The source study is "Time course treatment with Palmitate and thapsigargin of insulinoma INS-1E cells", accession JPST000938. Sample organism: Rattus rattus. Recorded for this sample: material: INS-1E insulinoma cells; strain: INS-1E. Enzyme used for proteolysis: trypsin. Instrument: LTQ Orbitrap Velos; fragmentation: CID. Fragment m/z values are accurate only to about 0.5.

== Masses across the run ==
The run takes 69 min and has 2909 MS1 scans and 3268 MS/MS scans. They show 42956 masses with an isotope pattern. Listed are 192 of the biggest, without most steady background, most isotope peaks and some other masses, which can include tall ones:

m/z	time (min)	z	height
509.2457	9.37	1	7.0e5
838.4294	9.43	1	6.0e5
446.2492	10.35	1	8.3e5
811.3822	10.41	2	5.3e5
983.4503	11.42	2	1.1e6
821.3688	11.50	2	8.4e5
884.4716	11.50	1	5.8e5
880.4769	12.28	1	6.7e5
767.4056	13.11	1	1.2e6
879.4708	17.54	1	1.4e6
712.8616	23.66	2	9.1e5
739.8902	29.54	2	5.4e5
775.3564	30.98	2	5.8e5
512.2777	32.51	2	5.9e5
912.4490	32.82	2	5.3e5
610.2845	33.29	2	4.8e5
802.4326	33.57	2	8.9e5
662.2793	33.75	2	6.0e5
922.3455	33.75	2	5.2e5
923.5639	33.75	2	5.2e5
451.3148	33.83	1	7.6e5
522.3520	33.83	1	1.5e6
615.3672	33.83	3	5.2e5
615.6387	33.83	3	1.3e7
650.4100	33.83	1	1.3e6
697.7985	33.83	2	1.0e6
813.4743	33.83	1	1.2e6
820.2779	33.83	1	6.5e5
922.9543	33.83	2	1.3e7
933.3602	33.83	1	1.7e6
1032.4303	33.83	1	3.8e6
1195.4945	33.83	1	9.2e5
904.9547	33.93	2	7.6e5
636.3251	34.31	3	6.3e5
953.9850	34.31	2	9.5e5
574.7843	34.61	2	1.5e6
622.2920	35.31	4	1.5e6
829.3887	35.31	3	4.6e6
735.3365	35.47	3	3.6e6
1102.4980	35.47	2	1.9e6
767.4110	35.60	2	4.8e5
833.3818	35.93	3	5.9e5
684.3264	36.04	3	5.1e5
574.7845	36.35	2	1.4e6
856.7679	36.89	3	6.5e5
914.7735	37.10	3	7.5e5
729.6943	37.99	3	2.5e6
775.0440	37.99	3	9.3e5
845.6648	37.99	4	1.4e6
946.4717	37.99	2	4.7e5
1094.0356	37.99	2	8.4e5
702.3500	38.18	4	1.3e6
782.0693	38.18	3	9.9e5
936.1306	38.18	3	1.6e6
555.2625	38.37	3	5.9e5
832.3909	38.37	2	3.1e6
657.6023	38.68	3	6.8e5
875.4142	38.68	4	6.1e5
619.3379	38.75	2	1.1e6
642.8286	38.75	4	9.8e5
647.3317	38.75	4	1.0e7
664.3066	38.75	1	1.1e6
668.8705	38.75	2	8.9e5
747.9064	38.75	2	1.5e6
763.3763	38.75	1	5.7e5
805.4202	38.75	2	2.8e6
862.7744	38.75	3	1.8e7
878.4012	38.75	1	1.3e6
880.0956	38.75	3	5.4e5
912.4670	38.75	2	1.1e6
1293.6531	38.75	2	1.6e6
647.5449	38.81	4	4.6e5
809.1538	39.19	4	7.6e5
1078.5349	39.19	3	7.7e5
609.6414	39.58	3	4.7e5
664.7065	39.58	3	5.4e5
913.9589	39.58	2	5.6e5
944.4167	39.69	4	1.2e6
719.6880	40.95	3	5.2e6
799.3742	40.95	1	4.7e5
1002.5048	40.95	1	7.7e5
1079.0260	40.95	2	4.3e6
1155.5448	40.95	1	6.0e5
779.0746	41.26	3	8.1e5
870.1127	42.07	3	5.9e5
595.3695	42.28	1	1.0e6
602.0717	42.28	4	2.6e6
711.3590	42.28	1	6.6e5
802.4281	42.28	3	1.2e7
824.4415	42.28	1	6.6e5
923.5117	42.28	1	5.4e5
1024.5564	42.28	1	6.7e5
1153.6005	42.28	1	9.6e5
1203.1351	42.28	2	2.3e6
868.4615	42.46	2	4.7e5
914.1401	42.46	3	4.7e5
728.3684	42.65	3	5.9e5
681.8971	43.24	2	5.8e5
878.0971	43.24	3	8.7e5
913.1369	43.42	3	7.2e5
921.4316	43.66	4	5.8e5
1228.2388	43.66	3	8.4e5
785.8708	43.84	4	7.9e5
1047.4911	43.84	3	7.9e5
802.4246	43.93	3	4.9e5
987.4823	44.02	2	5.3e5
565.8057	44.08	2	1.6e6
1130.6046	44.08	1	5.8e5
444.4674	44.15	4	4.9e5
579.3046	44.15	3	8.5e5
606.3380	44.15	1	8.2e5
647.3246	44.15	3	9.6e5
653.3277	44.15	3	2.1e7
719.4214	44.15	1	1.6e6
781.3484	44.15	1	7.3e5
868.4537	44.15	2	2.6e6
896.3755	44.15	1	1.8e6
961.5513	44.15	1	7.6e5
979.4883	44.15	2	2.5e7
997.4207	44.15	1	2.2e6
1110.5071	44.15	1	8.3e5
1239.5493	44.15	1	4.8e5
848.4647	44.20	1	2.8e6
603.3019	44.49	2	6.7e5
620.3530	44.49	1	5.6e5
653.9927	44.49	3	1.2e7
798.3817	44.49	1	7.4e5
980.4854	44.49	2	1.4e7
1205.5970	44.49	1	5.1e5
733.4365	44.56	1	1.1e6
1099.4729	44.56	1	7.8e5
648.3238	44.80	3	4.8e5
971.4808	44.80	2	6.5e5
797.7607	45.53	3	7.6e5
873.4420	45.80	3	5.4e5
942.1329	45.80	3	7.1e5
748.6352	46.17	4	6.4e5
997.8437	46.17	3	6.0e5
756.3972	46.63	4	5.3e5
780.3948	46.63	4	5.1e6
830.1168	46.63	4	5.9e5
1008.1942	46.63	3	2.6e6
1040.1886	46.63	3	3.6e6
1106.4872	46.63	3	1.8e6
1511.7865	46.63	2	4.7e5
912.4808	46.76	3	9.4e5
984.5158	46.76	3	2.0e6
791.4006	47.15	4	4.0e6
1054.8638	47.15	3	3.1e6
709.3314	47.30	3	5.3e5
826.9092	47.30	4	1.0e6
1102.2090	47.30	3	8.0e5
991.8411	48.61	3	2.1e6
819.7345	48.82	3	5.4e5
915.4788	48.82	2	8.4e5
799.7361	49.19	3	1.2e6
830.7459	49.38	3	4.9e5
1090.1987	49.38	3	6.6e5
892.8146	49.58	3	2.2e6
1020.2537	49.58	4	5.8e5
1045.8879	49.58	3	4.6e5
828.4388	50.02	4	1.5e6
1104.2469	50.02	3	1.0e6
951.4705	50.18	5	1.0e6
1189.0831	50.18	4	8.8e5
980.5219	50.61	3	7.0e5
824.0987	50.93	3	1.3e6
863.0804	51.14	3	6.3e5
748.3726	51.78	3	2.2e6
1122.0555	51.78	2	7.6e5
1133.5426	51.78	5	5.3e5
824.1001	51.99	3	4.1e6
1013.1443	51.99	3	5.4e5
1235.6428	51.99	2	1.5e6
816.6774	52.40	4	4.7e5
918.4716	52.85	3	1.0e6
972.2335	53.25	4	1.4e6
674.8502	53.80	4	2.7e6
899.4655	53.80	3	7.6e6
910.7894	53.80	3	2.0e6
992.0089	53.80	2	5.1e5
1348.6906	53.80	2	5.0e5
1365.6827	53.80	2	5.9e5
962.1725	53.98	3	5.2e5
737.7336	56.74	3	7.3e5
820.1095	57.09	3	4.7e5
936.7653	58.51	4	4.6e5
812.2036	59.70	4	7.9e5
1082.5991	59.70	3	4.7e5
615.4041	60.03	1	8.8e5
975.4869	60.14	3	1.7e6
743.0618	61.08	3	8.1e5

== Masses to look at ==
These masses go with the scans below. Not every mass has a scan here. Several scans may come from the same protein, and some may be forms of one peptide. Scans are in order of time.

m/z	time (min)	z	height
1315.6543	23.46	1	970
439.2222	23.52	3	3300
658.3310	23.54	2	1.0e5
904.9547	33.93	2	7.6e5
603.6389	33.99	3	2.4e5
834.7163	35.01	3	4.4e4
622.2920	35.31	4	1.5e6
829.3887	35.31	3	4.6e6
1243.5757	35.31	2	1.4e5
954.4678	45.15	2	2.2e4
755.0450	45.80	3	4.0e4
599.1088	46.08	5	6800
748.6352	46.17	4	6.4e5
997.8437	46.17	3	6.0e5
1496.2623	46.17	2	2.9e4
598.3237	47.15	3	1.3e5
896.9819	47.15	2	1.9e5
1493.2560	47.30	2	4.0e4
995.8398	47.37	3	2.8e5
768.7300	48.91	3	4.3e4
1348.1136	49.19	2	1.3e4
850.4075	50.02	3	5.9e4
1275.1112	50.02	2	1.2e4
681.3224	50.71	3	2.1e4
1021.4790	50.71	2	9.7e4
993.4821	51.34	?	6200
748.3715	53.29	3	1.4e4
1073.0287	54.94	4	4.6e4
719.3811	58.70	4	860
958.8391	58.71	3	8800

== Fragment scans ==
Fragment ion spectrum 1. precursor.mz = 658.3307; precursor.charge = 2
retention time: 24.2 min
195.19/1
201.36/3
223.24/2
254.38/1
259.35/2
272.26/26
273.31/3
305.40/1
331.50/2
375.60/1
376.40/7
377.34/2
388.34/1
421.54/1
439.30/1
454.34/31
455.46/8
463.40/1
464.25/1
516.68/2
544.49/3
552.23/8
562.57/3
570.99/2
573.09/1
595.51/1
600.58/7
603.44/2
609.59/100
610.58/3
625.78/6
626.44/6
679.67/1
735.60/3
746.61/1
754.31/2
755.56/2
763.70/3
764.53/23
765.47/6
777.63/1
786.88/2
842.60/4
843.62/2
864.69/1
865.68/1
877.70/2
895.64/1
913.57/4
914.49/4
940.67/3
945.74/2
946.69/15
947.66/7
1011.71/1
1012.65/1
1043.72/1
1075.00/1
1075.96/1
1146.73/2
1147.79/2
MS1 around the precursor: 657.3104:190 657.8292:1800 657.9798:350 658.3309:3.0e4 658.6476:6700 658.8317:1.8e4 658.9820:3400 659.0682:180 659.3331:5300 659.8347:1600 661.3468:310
Top candidate: [iTRAQ8plex]-ASVSDLS[Phospho]PR
Certainty: near certain
Explained peaks: y2 +PR (272.26) | y4 +LS[Phospho] (552.23) | y6 +SD (754.31) | y8 +SV (940.67) | b1 +[iTRAQ8plex]-A (376.40) | b3 +SV (562.57) | b5 +SD (764.53) | y4-H3PO4 (454.34) | y7-H3PO4 (755.56) | y8-H3PO4 (842.60) | b3-H2O (544.49) | b7-H3PO4 (946.69) | b8-H3PO4 (1043.72) | parent-H3PO4++ (609.59) | b1 iso1 (377.34) | y4-H3PO4 iso1 (455.46) | b5 iso1 (765.47) | y8-H3PO4 iso1 (843.62) | b7-H3PO4 iso1 (947.66)

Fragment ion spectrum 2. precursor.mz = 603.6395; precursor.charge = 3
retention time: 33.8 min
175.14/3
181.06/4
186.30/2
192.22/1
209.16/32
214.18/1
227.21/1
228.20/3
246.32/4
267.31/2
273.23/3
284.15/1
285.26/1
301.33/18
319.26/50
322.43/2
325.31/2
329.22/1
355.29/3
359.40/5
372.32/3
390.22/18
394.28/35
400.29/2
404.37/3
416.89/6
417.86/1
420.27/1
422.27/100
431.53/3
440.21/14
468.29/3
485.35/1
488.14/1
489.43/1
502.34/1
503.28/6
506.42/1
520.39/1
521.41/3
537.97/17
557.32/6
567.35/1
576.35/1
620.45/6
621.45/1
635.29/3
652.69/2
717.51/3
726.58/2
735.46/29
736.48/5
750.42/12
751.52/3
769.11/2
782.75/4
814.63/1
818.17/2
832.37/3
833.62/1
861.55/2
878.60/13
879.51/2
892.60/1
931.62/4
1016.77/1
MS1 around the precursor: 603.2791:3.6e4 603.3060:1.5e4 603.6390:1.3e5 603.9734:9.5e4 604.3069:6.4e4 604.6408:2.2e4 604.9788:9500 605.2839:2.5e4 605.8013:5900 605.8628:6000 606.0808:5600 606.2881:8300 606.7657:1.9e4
Top candidate: [iTRAQ8plex]-DTVDPVQDEM[Oxidation]LAR
Certainty: near certain
Explained peaks: y1 +R (175.14) | y2 +A (246.32) | y3 +L (359.40) | y5 +EM[Oxidation] (635.29) | y6 +D (750.42) | y7 +Q (878.60) | y9++ +PV (537.97) | b2 +[iTRAQ8plex]-DT (521.41) | b3 +V (620.45) | b4 +D (735.46) | b6 +PV (931.62) | b12++ (818.17) | y2-H2O (228.20) | b2-H2O (503.28) | b3 iso1 (621.45) | b4 iso1 (736.48) | y6 iso1 (751.52) | y7 iso1 (879.51)

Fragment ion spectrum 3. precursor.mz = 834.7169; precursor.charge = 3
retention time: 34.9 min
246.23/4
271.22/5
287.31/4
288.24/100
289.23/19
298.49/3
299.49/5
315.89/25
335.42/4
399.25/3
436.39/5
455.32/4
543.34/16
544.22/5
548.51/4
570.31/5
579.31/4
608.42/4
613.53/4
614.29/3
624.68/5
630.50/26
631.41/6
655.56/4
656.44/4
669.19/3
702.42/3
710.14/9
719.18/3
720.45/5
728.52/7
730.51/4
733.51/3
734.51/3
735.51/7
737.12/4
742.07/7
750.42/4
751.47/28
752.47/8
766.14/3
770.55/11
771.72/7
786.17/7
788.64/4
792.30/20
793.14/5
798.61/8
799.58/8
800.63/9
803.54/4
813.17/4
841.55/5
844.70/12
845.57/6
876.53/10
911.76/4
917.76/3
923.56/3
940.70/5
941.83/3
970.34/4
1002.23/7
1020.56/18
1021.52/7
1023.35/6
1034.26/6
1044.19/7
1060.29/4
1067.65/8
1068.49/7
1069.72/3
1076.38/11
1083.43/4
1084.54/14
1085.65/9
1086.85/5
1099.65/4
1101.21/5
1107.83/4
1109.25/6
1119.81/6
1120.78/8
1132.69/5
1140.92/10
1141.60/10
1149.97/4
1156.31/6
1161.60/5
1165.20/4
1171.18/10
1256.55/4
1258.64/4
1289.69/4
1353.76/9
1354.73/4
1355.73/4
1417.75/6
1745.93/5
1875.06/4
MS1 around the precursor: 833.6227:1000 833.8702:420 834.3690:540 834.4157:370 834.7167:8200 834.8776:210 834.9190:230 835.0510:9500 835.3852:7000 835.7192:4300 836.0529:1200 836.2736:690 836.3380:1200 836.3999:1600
Top candidate: [iTRAQ8plex]-DAEDAM[Dioxidation]DAM[Oxidation]DGAVLDGRELR
Certainty: toss-up
Explained peaks: y2 +LR (288.24) | y5 +GRE (630.50) | y5++ (315.89) | y10++ (543.34) | y13++ +AM[Oxidation]D (710.14) | b4 (735.51) | b7 +AM[Dioxidation]D (1084.54) | b10 +AM[Oxidation]D (1417.75) | y2-NH3 (271.22) | y3-H2O (399.25) | y7-NH3 (841.55) | y10-H2O (1067.65) | y5 iso1 (631.41) | y10-H2O iso1 (1068.49)

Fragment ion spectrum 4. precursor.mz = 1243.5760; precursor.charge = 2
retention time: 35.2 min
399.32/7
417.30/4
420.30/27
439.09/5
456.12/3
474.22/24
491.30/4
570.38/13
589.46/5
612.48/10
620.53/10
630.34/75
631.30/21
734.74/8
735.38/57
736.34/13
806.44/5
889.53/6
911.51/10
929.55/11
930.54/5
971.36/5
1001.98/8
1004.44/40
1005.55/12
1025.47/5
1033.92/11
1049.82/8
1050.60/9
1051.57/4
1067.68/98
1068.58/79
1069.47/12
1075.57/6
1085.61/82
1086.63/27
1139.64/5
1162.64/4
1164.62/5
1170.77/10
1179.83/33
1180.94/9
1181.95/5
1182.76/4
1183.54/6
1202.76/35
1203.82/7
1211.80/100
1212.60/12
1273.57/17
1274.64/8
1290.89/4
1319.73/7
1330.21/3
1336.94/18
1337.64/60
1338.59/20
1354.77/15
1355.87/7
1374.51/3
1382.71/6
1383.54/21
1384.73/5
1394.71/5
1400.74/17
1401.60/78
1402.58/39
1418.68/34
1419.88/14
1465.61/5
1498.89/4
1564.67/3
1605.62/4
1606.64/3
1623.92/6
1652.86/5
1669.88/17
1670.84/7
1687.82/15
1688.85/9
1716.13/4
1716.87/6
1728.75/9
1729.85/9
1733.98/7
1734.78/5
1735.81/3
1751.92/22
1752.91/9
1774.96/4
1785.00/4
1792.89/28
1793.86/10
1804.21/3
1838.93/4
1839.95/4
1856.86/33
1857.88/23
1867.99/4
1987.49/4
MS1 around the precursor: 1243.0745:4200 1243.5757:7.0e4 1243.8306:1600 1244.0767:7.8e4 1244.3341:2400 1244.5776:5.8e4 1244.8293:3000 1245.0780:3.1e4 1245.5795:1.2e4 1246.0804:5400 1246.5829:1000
Top candidate: [iTRAQ8plex]-DAEDAM[Oxidation]DAM[Oxidation]DGAVLDGRELR
Certainty: near certain
Explained peaks: y3 +ELR (417.30) | y5 +GR (630.34) | y10 (1085.61) | y13 +AM[Oxidation]D (1418.68) | y16 +AM[Oxidation]D (1751.92) | y19++ +AED (1033.92) | b1 +[iTRAQ8plex]-D (420.30) | b2 +A (491.30) | b3 +E (620.53) | b4 +D (735.38) | b5 +A (806.44) | b8 +M[Oxidation]DA (1139.64) | b10 +M[Oxidation]D (1401.60) | b15 (1856.86) | y3-H2O (399.32) | y5-H2O (612.48) | y13-H2O (1400.74) | y16-H2O (1733.98) | b7-H2O (1050.60) | b10-H2O (1383.54) | b15-H2O (1838.93) | y5 iso1 (631.30) | b4 iso1 (736.34) | b7-H2O iso1 (1051.57) | y10 iso1 (1086.63) | b10-H2O iso1 (1384.73) | b10 iso1 (1402.58) | y13 iso1 (1419.88) | y16 iso1 (1752.91) | b15-H2O iso1 (1839.95) | b15 iso1 (1857.88)

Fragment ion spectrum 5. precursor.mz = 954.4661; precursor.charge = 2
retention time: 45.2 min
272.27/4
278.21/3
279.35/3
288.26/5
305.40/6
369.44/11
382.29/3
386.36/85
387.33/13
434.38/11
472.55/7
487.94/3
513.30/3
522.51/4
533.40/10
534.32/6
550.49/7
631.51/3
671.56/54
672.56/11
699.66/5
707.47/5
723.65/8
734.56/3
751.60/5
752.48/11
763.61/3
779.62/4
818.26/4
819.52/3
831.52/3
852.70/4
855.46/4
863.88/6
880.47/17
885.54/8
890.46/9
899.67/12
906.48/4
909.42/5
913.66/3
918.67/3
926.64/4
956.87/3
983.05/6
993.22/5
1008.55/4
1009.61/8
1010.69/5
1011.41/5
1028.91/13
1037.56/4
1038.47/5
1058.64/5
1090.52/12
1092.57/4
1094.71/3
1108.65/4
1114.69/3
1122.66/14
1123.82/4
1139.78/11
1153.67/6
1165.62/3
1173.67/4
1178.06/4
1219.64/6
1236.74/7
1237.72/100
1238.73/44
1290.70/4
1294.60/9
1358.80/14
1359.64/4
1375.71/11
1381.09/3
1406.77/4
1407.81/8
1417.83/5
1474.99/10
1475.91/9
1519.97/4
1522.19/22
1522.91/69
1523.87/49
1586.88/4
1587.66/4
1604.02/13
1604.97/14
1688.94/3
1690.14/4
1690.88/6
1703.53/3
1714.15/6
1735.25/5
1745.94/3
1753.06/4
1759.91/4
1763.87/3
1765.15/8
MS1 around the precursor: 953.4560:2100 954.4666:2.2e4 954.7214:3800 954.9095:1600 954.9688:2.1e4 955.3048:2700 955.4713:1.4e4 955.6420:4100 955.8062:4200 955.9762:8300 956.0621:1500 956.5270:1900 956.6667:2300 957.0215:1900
Top candidate: [iTRAQ8plex]-EVW[Dioxidation]EELDGLDPNR
Certainty: very likely
Explained peaks: y3 +PNR (386.36) | y6 +GLD (671.56) | y8 +LD (899.67) | y9 +E (1028.91) | y11 +W[Dioxidation]E (1375.71) | y12 +V (1474.99) | b1 +[iTRAQ8plex]-E (434.38) | b2 +V (533.40) | b3 +W[Dioxidation] (751.60) | b4 +E (880.47) | b5 +E (1009.61) | b6 +L (1122.66) | b7 +D (1237.72) | b8 +G (1294.60) | b9 +L (1407.81) | b10 +D (1522.91) | y2-NH3 (272.27) | y3-NH3 (369.44) | y10-H2O (1139.78) | y11-NH3 (1358.80) | b7-H2O (1219.64) | a3 (723.65) | a4 (852.70) | a6 (1094.71) | y3 iso1 (387.33) | y6 iso1 (672.56) | b6 iso1 (1123.82) | b7 iso1 (1238.73) | y11-NH3 iso1 (1359.64) | y12 iso1 (1475.91) | b10 iso1 (1523.87)

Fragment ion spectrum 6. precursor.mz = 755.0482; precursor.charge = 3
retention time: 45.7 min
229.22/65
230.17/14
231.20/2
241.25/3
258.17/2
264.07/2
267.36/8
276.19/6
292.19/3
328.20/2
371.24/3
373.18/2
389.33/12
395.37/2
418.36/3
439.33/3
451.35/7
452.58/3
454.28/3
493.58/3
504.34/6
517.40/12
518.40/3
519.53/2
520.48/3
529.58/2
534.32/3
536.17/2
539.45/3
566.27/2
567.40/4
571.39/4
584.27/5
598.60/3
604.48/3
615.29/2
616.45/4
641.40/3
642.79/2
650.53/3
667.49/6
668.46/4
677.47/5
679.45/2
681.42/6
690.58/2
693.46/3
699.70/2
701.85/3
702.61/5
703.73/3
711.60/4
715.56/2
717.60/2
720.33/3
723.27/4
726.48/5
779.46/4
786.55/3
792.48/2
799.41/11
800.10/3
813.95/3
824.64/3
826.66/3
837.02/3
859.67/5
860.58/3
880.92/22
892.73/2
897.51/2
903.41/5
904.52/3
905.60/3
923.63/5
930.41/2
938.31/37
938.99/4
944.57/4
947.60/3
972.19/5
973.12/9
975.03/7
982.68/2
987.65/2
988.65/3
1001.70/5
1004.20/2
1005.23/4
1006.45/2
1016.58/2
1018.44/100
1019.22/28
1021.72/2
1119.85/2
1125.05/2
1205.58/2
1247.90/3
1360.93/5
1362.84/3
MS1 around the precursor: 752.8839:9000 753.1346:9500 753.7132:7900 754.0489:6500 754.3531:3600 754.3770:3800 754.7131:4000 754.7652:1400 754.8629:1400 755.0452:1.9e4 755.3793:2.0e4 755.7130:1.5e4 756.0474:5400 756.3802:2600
Top candidate: [iTRAQ8plex]-IVSVGDDQEIHVYDC[Carbamidomethyl]PI
Certainty: near certain
Explained peaks: y2 +PI (229.22) | y3 +C[Carbamidomethyl] (389.33) | y4 +D (504.34) | y5 +Y (667.49) | y7 +HV (903.41) | y8 +I (1016.58) | b1 +[iTRAQ8plex]-I (418.36) | b2 +V (517.40) | b3 +S (604.48) | b10 (1360.93) | b12++ +HV (799.41) | b13++ +Y (880.92) | b14++ +D (938.31) | b15++ +C[Carbamidomethyl] (1018.44) | b2 iso1 (518.40) | y7 iso1 (904.52)

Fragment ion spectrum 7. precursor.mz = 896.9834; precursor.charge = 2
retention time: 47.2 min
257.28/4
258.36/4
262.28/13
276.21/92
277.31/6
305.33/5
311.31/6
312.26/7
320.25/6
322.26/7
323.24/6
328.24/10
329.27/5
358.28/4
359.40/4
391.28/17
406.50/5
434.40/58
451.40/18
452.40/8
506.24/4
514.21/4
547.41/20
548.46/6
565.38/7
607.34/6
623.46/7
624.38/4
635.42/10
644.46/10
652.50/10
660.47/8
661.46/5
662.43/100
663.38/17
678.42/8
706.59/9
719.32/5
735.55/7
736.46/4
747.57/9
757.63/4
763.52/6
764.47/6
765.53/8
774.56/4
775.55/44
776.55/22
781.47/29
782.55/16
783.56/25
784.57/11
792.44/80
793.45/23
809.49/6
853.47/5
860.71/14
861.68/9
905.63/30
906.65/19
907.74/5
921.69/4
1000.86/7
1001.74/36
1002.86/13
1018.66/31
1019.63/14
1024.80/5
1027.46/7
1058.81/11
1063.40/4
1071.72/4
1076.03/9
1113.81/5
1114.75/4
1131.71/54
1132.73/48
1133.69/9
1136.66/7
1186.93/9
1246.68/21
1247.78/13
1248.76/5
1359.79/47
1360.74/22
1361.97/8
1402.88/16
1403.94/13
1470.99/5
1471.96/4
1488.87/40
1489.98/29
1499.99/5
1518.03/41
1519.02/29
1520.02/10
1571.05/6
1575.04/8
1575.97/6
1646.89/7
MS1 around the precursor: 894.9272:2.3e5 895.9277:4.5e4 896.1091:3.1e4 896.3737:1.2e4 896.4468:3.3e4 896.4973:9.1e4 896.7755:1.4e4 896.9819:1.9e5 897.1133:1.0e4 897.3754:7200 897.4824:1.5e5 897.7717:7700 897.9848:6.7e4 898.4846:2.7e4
Top candidate: [iTRAQ8plex]-EIDLLLGQTDDTR
Certainty: near certain
Explained peaks: y2 +TR (276.21) | y3 +D (391.28) | y4 +D (506.24) | y5 +T (607.34) | y6 +Q (735.55) | y7 +G (792.44) | y8 +L (905.63) | y9 +L (1018.66) | y10 +L (1131.71) | y11 +D (1246.68) | y12 +I (1359.79) | b1 +[iTRAQ8plex]-E (434.40) | b2 +I (547.41) | b3 +D (662.43) | b4 +L (775.55) | b6 +LL (1001.74) | b7 +G (1058.81) | b8 +Q (1186.93) | b10 +TD (1402.88) | b11 +D (1518.03) | y7-H2O (774.56) | y10-H2O (1113.81) | b3-H2O (644.46) | b4-H2O (757.63) | b11-H2O (1499.99) | a1 (406.50) | a4 (747.57) | a5 (860.71) | b2 iso1 (548.46) | b3 iso1 (663.38) | b4 iso1 (776.55) | y7 iso1 (793.45) | y8 iso1 (906.65) | b6 iso1 (1002.86) | y9 iso1 (1019.63) | y10 iso1 (1132.73) | y11 iso1 (1247.78) | y12 iso1 (1360.74) | b10 iso1 (1403.94) | b11 iso1 (1519.02)

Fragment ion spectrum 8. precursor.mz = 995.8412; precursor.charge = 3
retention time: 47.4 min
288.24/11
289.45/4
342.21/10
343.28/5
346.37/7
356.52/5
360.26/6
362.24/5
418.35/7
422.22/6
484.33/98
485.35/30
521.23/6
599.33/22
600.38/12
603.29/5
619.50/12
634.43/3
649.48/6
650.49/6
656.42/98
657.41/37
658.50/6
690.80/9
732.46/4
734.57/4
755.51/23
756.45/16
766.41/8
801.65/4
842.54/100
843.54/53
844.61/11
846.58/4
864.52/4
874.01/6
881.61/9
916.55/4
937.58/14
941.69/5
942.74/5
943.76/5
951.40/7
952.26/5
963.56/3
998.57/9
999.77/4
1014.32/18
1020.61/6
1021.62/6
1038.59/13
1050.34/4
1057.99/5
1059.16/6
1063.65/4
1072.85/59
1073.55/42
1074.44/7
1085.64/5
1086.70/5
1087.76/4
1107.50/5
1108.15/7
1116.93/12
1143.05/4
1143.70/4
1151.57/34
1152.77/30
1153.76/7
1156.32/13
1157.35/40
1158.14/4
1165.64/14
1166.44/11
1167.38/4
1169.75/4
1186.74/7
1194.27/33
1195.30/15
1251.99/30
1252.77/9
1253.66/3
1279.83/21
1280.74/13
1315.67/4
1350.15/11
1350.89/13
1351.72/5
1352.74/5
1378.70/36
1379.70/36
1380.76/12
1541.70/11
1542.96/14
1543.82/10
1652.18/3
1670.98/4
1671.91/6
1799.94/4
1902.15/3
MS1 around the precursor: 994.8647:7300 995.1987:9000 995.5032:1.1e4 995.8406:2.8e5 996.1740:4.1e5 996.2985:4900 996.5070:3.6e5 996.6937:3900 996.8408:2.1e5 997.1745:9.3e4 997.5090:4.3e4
Top candidate: [iTRAQ8plex]-LEGDM[Oxidation]ATIQVYEETSGVSVGDPVLR
Certainty: near certain
Explained peaks: y2 +LR (288.24) | y4 +PV (484.33) | y5 +D (599.33) | y6 +G (656.42) | y7 +V (755.51) | y8 +S (842.54) | y9 +V (941.69) | y10 +G (998.57) | y11 +S (1085.64) | y12 +T (1186.74) | y13 +E (1315.67) | b1 +[iTRAQ8plex]-L (418.35) | b6 (937.58) | b7 +T (1038.59) | b8 +I (1151.57) | b9 +Q (1279.83) | b10 +V (1378.70) | b11 +Y (1541.70) | b12 +E (1670.98) | b13 +E (1799.94) | b17++ (1072.85) | b19++ +SV (1165.64) | b20++ +G (1194.27) | b21++ +D (1251.99) | b23++ +PV (1350.15) | b7-H2O (1020.61) | b16-H2O++ (1014.32) | b17-H2O++ (1063.65) | a10 (1350.89) | y4 iso1 (485.35) | y6 iso1 (657.41) | y8 iso1 (843.54) | b8 iso1 (1152.77) | b9 iso1 (1280.74) | b10 iso1 (1379.70) | b12 iso1 (1671.91)

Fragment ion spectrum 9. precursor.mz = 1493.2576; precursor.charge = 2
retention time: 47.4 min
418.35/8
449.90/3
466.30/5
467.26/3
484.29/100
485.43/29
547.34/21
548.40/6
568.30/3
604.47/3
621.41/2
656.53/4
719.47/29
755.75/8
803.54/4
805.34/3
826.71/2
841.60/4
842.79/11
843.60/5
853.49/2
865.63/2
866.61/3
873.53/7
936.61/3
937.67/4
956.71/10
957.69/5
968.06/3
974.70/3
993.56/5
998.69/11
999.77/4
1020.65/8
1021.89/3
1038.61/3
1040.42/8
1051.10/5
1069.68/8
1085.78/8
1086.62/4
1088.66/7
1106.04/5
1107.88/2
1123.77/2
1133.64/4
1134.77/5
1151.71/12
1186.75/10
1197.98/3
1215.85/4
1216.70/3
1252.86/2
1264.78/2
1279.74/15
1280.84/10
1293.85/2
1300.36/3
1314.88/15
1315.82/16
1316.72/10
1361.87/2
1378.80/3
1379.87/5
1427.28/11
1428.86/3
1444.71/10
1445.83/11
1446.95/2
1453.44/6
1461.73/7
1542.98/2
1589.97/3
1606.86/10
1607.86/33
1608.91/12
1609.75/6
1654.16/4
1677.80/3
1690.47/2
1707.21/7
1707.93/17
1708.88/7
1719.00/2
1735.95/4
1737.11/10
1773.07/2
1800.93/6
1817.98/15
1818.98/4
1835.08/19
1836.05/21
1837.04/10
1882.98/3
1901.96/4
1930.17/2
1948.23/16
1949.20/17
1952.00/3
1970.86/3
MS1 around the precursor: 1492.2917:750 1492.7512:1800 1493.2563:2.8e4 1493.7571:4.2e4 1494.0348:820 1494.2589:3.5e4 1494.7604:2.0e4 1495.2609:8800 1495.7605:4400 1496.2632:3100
Same neutral mass as scan 8, in a different charge state and at about the same time. The peaks in common include that scan's b9, b10, y4, y6, y10, y11, y12 and y13.
Top candidate: [iTRAQ8plex]-LEGDM[Oxidation]ATIQVYEETSGVSVGDPVLR
Certainty: near certain
Explained peaks: y4 (484.29) | y6 +GD (656.53) | y10 (998.69) | y11 +S (1085.78) | y12 +T (1186.75) | y13 +E (1315.82) | y14 +E (1444.71) | y15 +Y (1607.86) | y17 +QV (1835.08) | y18 +I (1948.23) | y18++ (974.70) | b1 +[iTRAQ8plex]-L (418.35) | b2 +E (547.34) | b3 +G (604.47) | b4 +D (719.47) | b5 +M[Oxidation] (866.61) | b6 +A (937.67) | b7 +T (1038.61) | b8 +I (1151.71) | b9 +Q (1279.74) | b10 +V (1378.80) | y15-H2O (1589.97) | y17-NH3 (1817.98) | y18-H2O (1930.17) | b7-H2O (1020.65) | b8-H2O (1133.64) | b10-NH3 (1361.87) | b14-H2O (1882.98) | a8 (1123.77) | y4 iso1 (485.43) | b2 iso1 (548.40) | y10 iso1 (999.77) | y11 iso1 (1086.62) | b9 iso1 (1280.84) | y13 iso1 (1316.72) | y14 iso1 (1445.83) | y15 iso1 (1608.91) | y17-NH3 iso1 (1818.98) | y17 iso1 (1836.05) | y18 iso1 (1949.20)

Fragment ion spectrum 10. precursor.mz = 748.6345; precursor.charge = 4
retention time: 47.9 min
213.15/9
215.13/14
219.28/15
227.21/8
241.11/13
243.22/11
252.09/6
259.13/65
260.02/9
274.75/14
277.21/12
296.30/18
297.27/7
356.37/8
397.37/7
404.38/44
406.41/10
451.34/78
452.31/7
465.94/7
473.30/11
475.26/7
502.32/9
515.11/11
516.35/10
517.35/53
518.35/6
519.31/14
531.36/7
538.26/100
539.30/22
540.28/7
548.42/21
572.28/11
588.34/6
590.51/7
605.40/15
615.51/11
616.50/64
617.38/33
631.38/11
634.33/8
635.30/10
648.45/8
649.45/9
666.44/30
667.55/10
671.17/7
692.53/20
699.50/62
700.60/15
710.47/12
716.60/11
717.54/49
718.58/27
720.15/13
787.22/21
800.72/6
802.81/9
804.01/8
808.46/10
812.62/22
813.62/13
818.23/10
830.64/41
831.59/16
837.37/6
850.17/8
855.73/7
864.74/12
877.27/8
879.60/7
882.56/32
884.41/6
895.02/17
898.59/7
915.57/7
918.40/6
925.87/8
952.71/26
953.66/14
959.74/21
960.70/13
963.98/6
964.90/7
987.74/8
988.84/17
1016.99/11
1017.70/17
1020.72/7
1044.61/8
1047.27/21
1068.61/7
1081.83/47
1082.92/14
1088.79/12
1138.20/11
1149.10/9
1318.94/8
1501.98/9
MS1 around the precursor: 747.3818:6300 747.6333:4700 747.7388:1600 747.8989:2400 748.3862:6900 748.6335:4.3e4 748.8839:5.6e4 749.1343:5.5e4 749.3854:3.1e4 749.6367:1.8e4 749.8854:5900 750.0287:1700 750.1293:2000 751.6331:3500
Top candidate: [iTRAQ8plex]-VLVTIEEDDTVM[Oxidation]EESVESQSK[iTRAQ8plex]
Certainty: near certain
Explained peaks: y1 +K[iTRAQ8plex] (451.34) | y2 +S (538.26) | y3 +Q (666.44) | y5 +ES (882.56) | y7 +SV (1068.61) | y11++ (787.22) | y12++ +T (837.37) | y13++ +D (895.02) | y14++ +D (952.71) | y15++ +E (1016.99) | y16++ +E (1081.83) | y17++ +I (1138.20) | b1 +[iTRAQ8plex]-V (404.38) | b2 +L (517.35) | b3 +V (616.50) | b4 +T (717.54) | b5 +I (830.64) | b6 +E (959.74) | b7 +E (1088.79) | b10++ +DDT (710.47) | y3-H2O (648.45) | y3-NH3 (649.45) | b4-H2O (699.50) | b5-H2O (812.62) | y1 iso1 (452.31) | b2 iso1 (518.35) | y2 iso1 (539.30) | b3 iso1 (617.38) | y3 iso1 (667.55) | b4-H2O iso1 (700.60) | b4 iso1 (718.58) | b5-H2O iso1 (813.62) | b5 iso1 (831.59) | b6 iso1 (960.70)

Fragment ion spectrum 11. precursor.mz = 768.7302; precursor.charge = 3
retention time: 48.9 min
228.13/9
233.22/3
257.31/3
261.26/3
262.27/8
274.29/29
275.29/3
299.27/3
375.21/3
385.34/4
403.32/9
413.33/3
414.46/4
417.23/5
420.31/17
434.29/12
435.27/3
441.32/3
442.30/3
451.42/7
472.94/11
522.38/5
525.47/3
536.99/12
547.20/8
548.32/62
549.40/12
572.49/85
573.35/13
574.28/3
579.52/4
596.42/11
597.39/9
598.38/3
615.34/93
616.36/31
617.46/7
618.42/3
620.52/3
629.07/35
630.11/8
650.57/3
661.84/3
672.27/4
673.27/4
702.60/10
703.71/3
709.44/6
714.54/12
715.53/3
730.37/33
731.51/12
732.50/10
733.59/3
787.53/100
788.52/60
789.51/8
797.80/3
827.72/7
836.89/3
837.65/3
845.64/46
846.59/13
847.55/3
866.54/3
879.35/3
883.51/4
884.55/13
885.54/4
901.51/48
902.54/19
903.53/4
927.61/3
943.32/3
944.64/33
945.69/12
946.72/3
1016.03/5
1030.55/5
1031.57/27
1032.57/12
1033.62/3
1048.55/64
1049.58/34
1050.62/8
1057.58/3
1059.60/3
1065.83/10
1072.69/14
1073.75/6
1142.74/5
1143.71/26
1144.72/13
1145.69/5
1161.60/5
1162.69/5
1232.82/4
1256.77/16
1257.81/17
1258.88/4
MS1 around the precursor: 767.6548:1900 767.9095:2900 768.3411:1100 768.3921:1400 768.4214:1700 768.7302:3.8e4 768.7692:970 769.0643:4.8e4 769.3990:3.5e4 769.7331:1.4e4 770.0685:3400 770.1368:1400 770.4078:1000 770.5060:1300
Top candidate: [iTRAQ8plex]-DQPSLVQAIFNGDPDEVR
Certainty: near certain
Explained peaks: y2 +VR (274.29) | y3 +E (403.32) | y5 +PD (615.34) | y6 +D (730.37) | y7 +G (787.53) | y8 +N (901.51) | y9 +F (1048.55) | y10 +I (1161.60) | y11 +A (1232.82) | b1 +[iTRAQ8plex]-D (420.31) | b2 +Q (548.32) | b6 (944.64) | b6++ (472.94) | b7 +Q (1072.69) | b7++ (536.99) | b8 +A (1143.71) | b9 +I (1256.77) | b9++ (629.07) | b10++ +F (702.60) | b13++ +NGD (845.64) | b17++ (1065.83) | y3-H2O (385.34) | y8-H2O (883.51) | y8-NH3 (884.55) | y9-H2O (1030.55) | b4-H2O (714.54) | b6-NH3 (927.61) | b8++ or y10-H2O++ (572.49) | b2 iso1 (549.40) | y5 iso1 (616.36) | y6 iso1 (731.51) | y7 iso1 (788.52) | y8-NH3 iso1 (885.54) | y8 iso1 (902.54) | b6 iso1 (945.69) | y9 iso1 (1049.58) | b7 iso1 (1073.75) | b8 iso1 (1144.72) | y10 iso1 (1162.69)

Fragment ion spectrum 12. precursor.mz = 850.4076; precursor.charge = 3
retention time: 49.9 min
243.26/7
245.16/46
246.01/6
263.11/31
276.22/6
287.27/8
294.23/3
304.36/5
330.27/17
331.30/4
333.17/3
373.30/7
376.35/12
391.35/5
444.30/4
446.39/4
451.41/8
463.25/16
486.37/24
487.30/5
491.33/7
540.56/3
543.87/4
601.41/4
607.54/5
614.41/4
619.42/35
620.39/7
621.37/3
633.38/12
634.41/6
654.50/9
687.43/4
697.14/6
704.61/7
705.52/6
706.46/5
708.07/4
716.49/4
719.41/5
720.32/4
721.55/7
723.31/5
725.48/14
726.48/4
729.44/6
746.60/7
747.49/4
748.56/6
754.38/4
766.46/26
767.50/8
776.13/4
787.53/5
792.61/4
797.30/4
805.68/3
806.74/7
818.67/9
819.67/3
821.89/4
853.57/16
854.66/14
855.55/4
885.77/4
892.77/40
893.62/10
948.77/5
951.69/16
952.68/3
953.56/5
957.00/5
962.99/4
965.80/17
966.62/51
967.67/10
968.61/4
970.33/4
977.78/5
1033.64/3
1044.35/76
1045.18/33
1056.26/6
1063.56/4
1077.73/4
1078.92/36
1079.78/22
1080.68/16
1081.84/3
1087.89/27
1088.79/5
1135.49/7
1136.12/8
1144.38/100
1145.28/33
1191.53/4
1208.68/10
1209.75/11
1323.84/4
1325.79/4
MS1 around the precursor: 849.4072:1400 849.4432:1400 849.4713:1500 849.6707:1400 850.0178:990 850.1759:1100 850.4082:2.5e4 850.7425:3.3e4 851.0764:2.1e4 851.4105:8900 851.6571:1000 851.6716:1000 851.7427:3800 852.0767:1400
Top candidate: [iTRAQ8plex]-ADYAQLLEDM[Oxidation]QNAFRSLED
Certainty: near certain
Explained peaks: y2 +ED (263.11) | y4 +SL (463.25) | y5 +R (619.42) | y6 +F (766.46) | y8 +NA (951.69) | y13++ (792.61) | b2 +[iTRAQ8plex]-AD (491.33) | b3 +Y (654.50) | b4 +A (725.48) | b5 +Q (853.57) | b6 +L (966.62) | b9 +LED (1323.84) | b13++ (892.77) | b15++ +FR (1044.35) | b17++ +SL (1144.38) | y2-H2O (245.16) | y5-H2O (601.41) | b1 or y3 (376.35) | y18++ or b16++ (1087.89) | b8 or b18++ (1208.68) | y5 iso1 (620.39) | b4 iso1 (726.48) | y6 iso1 (767.50) | y8 iso1 (952.68) | b6 iso1 (967.67)

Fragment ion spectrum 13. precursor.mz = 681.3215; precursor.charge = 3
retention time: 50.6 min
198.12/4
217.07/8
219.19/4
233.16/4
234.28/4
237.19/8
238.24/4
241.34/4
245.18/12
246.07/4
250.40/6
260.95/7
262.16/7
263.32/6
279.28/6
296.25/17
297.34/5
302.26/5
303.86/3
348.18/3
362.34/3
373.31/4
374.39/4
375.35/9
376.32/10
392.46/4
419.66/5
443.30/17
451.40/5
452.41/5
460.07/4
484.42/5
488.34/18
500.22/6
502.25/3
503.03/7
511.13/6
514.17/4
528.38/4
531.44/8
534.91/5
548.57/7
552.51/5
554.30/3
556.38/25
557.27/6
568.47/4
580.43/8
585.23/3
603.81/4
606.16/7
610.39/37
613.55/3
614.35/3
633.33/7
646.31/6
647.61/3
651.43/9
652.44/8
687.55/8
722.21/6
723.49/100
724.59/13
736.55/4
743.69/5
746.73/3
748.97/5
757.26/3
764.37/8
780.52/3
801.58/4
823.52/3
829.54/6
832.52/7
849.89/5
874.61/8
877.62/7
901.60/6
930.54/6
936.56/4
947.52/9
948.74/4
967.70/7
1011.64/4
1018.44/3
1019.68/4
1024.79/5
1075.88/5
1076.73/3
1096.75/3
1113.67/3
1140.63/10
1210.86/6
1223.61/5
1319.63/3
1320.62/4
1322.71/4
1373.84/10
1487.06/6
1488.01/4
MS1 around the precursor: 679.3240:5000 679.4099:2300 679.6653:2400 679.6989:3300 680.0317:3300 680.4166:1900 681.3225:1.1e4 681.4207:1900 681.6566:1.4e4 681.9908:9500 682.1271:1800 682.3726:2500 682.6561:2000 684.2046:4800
Top candidate: [Acetyl]-MGPGPAGGGGWGEGAETRLSR
Certainty: very likely
Explained peaks: y2 +SR (262.16) | y3 +L (375.35) | y4 +R (531.44) | y7 +AET (832.52) | y17++ (829.54) | b7 (610.39) | y2-NH3 (245.18)

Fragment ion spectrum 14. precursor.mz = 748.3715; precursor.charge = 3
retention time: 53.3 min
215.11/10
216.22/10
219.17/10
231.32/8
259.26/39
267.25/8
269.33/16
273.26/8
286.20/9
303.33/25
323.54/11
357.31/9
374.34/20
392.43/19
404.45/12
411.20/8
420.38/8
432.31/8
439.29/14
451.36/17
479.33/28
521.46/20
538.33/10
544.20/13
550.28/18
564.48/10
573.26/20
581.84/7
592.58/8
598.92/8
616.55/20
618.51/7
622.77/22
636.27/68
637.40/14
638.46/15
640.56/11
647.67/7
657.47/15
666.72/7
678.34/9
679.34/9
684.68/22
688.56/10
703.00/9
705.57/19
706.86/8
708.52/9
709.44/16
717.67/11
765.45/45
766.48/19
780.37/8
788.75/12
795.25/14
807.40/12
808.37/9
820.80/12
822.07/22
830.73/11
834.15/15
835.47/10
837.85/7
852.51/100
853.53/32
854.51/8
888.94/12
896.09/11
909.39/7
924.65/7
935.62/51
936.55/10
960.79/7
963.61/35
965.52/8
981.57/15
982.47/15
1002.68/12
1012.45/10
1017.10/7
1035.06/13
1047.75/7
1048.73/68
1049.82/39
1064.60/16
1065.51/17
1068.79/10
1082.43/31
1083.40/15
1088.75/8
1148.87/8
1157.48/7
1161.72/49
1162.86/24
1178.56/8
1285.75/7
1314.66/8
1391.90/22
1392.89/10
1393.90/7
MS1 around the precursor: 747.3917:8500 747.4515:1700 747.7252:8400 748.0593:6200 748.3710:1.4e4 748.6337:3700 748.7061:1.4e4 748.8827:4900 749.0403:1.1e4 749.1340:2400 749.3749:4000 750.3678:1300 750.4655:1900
Top candidate: [iTRAQ8plex]-SSLLDDLLTESEDM[Oxidation]AQR
Certainty: near certain
Explained peaks: y2 +QR (303.33) | y3 +A (374.34) | y4 +M[Oxidation] (521.46) | y5 +D (636.27) | y6 +E (765.45) | y7 +S (852.51) | y8 +E (981.57) | y9 +T (1082.43) | b1 +[iTRAQ8plex]-S (392.43) | b2 +S (479.33) | b3 +L (592.58) | b4 +L (705.57) | b7 +DDL (1048.73) | b8 +L (1161.72) | b10 +TE (1391.90) | b16++ (1035.06) | y3-NH3 (357.31) | y5-H2O (618.51) | y7-NH3 (835.47) | y9-NH3 (1065.51) | y10-NH3 (1178.56) | a2 (451.36) | a3 (564.48) | b6 or b14++ (935.62) | y5 iso1 (637.40) | y6 iso1 (766.48) | y7 iso1 (853.53) | b7 iso1 (1049.82) | y9 iso1 (1083.40) | b8 iso1 (1162.86) | b10 iso1 (1392.89)

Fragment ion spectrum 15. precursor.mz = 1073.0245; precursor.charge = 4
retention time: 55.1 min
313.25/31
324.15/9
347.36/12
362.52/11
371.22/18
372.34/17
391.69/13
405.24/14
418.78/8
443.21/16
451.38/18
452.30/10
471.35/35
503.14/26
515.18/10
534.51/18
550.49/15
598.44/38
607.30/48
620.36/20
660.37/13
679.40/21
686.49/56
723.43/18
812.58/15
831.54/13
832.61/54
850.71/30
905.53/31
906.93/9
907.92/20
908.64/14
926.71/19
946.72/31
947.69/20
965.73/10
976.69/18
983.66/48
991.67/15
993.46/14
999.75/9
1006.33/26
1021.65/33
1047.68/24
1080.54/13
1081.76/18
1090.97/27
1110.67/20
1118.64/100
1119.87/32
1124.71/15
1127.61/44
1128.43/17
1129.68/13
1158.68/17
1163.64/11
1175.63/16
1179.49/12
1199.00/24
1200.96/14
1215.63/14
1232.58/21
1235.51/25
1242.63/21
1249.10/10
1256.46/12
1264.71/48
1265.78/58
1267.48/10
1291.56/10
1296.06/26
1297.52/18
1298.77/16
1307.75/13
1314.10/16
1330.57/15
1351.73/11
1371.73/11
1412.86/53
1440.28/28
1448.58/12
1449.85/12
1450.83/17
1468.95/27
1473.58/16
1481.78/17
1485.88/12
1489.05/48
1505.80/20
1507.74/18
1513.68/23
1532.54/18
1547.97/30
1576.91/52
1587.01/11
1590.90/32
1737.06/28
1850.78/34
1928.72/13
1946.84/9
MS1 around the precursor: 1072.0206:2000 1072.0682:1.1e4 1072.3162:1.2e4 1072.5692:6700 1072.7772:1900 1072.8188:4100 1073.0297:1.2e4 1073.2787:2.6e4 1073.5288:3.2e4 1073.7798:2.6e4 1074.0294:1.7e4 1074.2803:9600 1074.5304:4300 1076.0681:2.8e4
Top candidate: [iTRAQ8plex]-GLNELDTAFM[Oxidation]YC[Carbamidomethyl]DGQSESILGSLGLGLGSGDC[Carbamidomethyl]TVK[iTRAQ8plex]
Certainty: very likely
Explained peaks: y1 +K[iTRAQ8plex] (451.38) | y2 +V (550.49) | y5 +DC[Carbamidomethyl]T (926.71) | y6 +G (983.66) | y8 +GS (1127.61) | b1 +[iTRAQ8plex]-G (362.52) | b5 (831.54) | b6 +D (946.72) | b7 +T (1047.68) | b8 +A (1118.64) | b9 +F (1265.78) | b10 +M[Oxidation] (1412.86) | b24++ (1440.28) | y5-H2O (908.64) | y8-NH3 (1110.67) | y12-H2O (1449.85) | y12-NH3 (1450.83) | b13 or y32++ (1850.78) | b6 iso1 (947.69) | y8 iso1 (1128.43)

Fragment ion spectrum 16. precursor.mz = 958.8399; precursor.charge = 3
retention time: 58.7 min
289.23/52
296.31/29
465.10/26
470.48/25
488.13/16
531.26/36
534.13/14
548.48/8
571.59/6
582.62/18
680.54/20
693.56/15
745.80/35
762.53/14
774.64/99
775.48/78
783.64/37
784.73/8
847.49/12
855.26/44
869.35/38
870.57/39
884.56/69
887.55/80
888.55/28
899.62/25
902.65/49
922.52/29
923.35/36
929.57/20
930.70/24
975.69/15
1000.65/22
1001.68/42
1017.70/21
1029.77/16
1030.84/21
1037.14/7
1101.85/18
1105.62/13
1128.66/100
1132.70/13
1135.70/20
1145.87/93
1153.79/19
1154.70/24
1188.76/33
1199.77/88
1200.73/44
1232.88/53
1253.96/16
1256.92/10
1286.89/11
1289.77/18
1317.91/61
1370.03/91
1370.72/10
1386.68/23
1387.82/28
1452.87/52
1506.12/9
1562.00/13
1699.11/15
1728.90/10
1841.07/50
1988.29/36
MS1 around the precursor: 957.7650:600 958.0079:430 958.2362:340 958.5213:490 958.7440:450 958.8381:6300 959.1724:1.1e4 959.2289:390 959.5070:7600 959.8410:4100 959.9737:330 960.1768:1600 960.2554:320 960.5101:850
Top candidate: [iTRAQ8plex]-VTDYFVVAGLTDTSTLLDQEINR
Certainty: near certain
Explained peaks: y2 +NR (289.23) | y4 +EI (531.26) | y6 +DQ (774.64) | y7 +L (887.55) | y8 +L (1000.65) | y9 +T (1101.85) | y10 +S (1188.76) | y11 +T (1289.77) | y17++ (923.35) | b4 (783.64) | b5 +F (930.70) | b6 +V (1029.77) | b8 +VA (1199.77) | b9 +G (1256.92) | b10 +L (1370.03) | b16 (1988.29) | y12-NH3 (1387.82) | y16-H2O (1728.90) | y7 iso1 (888.55) | b8 iso1 (1200.73)

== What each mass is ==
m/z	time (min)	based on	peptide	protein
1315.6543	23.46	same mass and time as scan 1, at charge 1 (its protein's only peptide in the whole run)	[iTRAQ8plex]-ASVSDLS[Phospho]PR	Thrap3 (rests on one peptide)
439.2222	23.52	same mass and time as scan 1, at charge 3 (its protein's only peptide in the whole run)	[iTRAQ8plex]-ASVSDLS[Phospho]PR	Thrap3 (rests on one peptide)
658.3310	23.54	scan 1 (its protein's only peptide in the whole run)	[iTRAQ8plex]-ASVSDLS[Phospho]PR	Thrap3 (rests on one peptide)
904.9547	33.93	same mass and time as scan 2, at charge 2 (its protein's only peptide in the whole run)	[iTRAQ8plex]-DTVDPVQDEM[Oxidation]LAR	Mcm2 (rests on one peptide)
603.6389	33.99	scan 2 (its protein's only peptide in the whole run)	[iTRAQ8plex]-DTVDPVQDEM[Oxidation]LAR	Mcm2 (rests on one peptide)
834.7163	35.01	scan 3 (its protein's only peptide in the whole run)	[iTRAQ8plex]-DAEDAM[Dioxidation]DAM[Oxidation]DGAVLDGRELR (only a guess)	Srsf2, if the peptide is right (rests on one peptide)
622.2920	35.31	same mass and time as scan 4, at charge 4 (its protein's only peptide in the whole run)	[iTRAQ8plex]-DAEDAM[Oxidation]DAM[Oxidation]DGAVLDGRELR	Srsf2 (rests on one peptide)
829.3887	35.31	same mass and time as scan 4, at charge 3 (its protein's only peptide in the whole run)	[iTRAQ8plex]-DAEDAM[Oxidation]DAM[Oxidation]DGAVLDGRELR	Srsf2 (rests on one peptide)
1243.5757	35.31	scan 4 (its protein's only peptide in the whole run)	[iTRAQ8plex]-DAEDAM[Oxidation]DAM[Oxidation]DGAVLDGRELR	Srsf2 (rests on one peptide)
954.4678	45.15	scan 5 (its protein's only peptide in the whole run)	[iTRAQ8plex]-EVW[Dioxidation]EELDGLDPNR	Nucb1 (rests on one peptide)
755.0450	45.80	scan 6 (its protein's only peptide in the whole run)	[iTRAQ8plex]-IVSVGDDQEIHVYDC[Carbamidomethyl]PI	Skic8 (rests on one peptide)
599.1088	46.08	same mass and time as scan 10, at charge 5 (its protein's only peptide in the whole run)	[iTRAQ8plex]-VLVTIEEDDTVM[Oxidation]EESVESQSK[iTRAQ8plex]	N-acetylneuraminic acid synthase (Sialic acid synthase) (Predicted), isoform CRA_b (A6IJC3) (rests on one peptide)
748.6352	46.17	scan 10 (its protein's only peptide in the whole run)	[iTRAQ8plex]-VLVTIEEDDTVM[Oxidation]EESVESQSK[iTRAQ8plex]	N-acetylneuraminic acid synthase (Sialic acid synthase) (Predicted), isoform CRA_b (A6IJC3) (rests on one peptide)
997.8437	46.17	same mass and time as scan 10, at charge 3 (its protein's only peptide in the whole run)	[iTRAQ8plex]-VLVTIEEDDTVM[Oxidation]EESVESQSK[iTRAQ8plex]	N-acetylneuraminic acid synthase (Sialic acid synthase) (Predicted), isoform CRA_b (A6IJC3) (rests on one peptide)
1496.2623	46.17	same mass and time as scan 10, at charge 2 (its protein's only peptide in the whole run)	[iTRAQ8plex]-VLVTIEEDDTVM[Oxidation]EESVESQSK[iTRAQ8plex]	N-acetylneuraminic acid synthase (Sialic acid synthase) (Predicted), isoform CRA_b (A6IJC3) (rests on one peptide)
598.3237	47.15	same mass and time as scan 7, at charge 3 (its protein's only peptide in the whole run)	[iTRAQ8plex]-EIDLLLGQTDDTR	Snrnp200 (rests on one peptide)
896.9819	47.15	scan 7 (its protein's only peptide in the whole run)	[iTRAQ8plex]-EIDLLLGQTDDTR	Snrnp200 (rests on one peptide)
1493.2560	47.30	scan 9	[iTRAQ8plex]-LEGDM[Oxidation]ATIQVYEETSGVSVGDPVLR	Atp6v1a
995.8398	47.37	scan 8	[iTRAQ8plex]-LEGDM[Oxidation]ATIQVYEETSGVSVGDPVLR	Atp6v1a
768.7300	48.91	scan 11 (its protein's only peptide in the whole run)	[iTRAQ8plex]-DQPSLVQAIFNGDPDEVR	Ankrd28 (rests on one peptide)
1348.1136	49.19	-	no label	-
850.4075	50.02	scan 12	[iTRAQ8plex]-ADYAQLLEDM[Oxidation]QNAFRSLED	Atp6v1a
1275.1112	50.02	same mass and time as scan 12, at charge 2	[iTRAQ8plex]-ADYAQLLEDM[Oxidation]QNAFRSLED	Atp6v1a
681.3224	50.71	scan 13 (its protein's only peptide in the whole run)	[Acetyl]-MGPGPAGGGGWGEGAETRLSR	Plekho1 (rests on one peptide)
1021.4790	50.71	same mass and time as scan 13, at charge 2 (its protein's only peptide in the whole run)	[Acetyl]-MGPGPAGGGGWGEGAETRLSR	Plekho1 (rests on one peptide)
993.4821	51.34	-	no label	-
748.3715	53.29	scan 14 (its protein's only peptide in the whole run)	[iTRAQ8plex]-SSLLDDLLTESEDM[Oxidation]AQR	Dnm1l (rests on one peptide)
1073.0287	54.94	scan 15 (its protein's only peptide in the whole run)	[iTRAQ8plex]-GLNELDTAFM[Oxidation]YC[Carbamidomethyl]DGQSESILGSLGLGLGSGDC[Carbamidomethyl]TVK[iTRAQ8plex]	Akr7a2 (rests on one peptide)
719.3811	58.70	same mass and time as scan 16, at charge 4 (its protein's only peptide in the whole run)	[iTRAQ8plex]-VTDYFVVAGLTDTSTLLDQEINR	Dennd4c (rests on one peptide)
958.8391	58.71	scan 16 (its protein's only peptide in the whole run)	[iTRAQ8plex]-VTDYFVVAGLTDTSTLLDQEINR	Dennd4c (rests on one peptide)

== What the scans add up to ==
- Scans 8, 9 and 12: 2 peptides of V-type proton ATPase catalytic subunit A (Atp6v1a, A0A1W2Q641, Rattus norvegicus). These scans cover residues 103-127 and 645-663 of its 663 residues.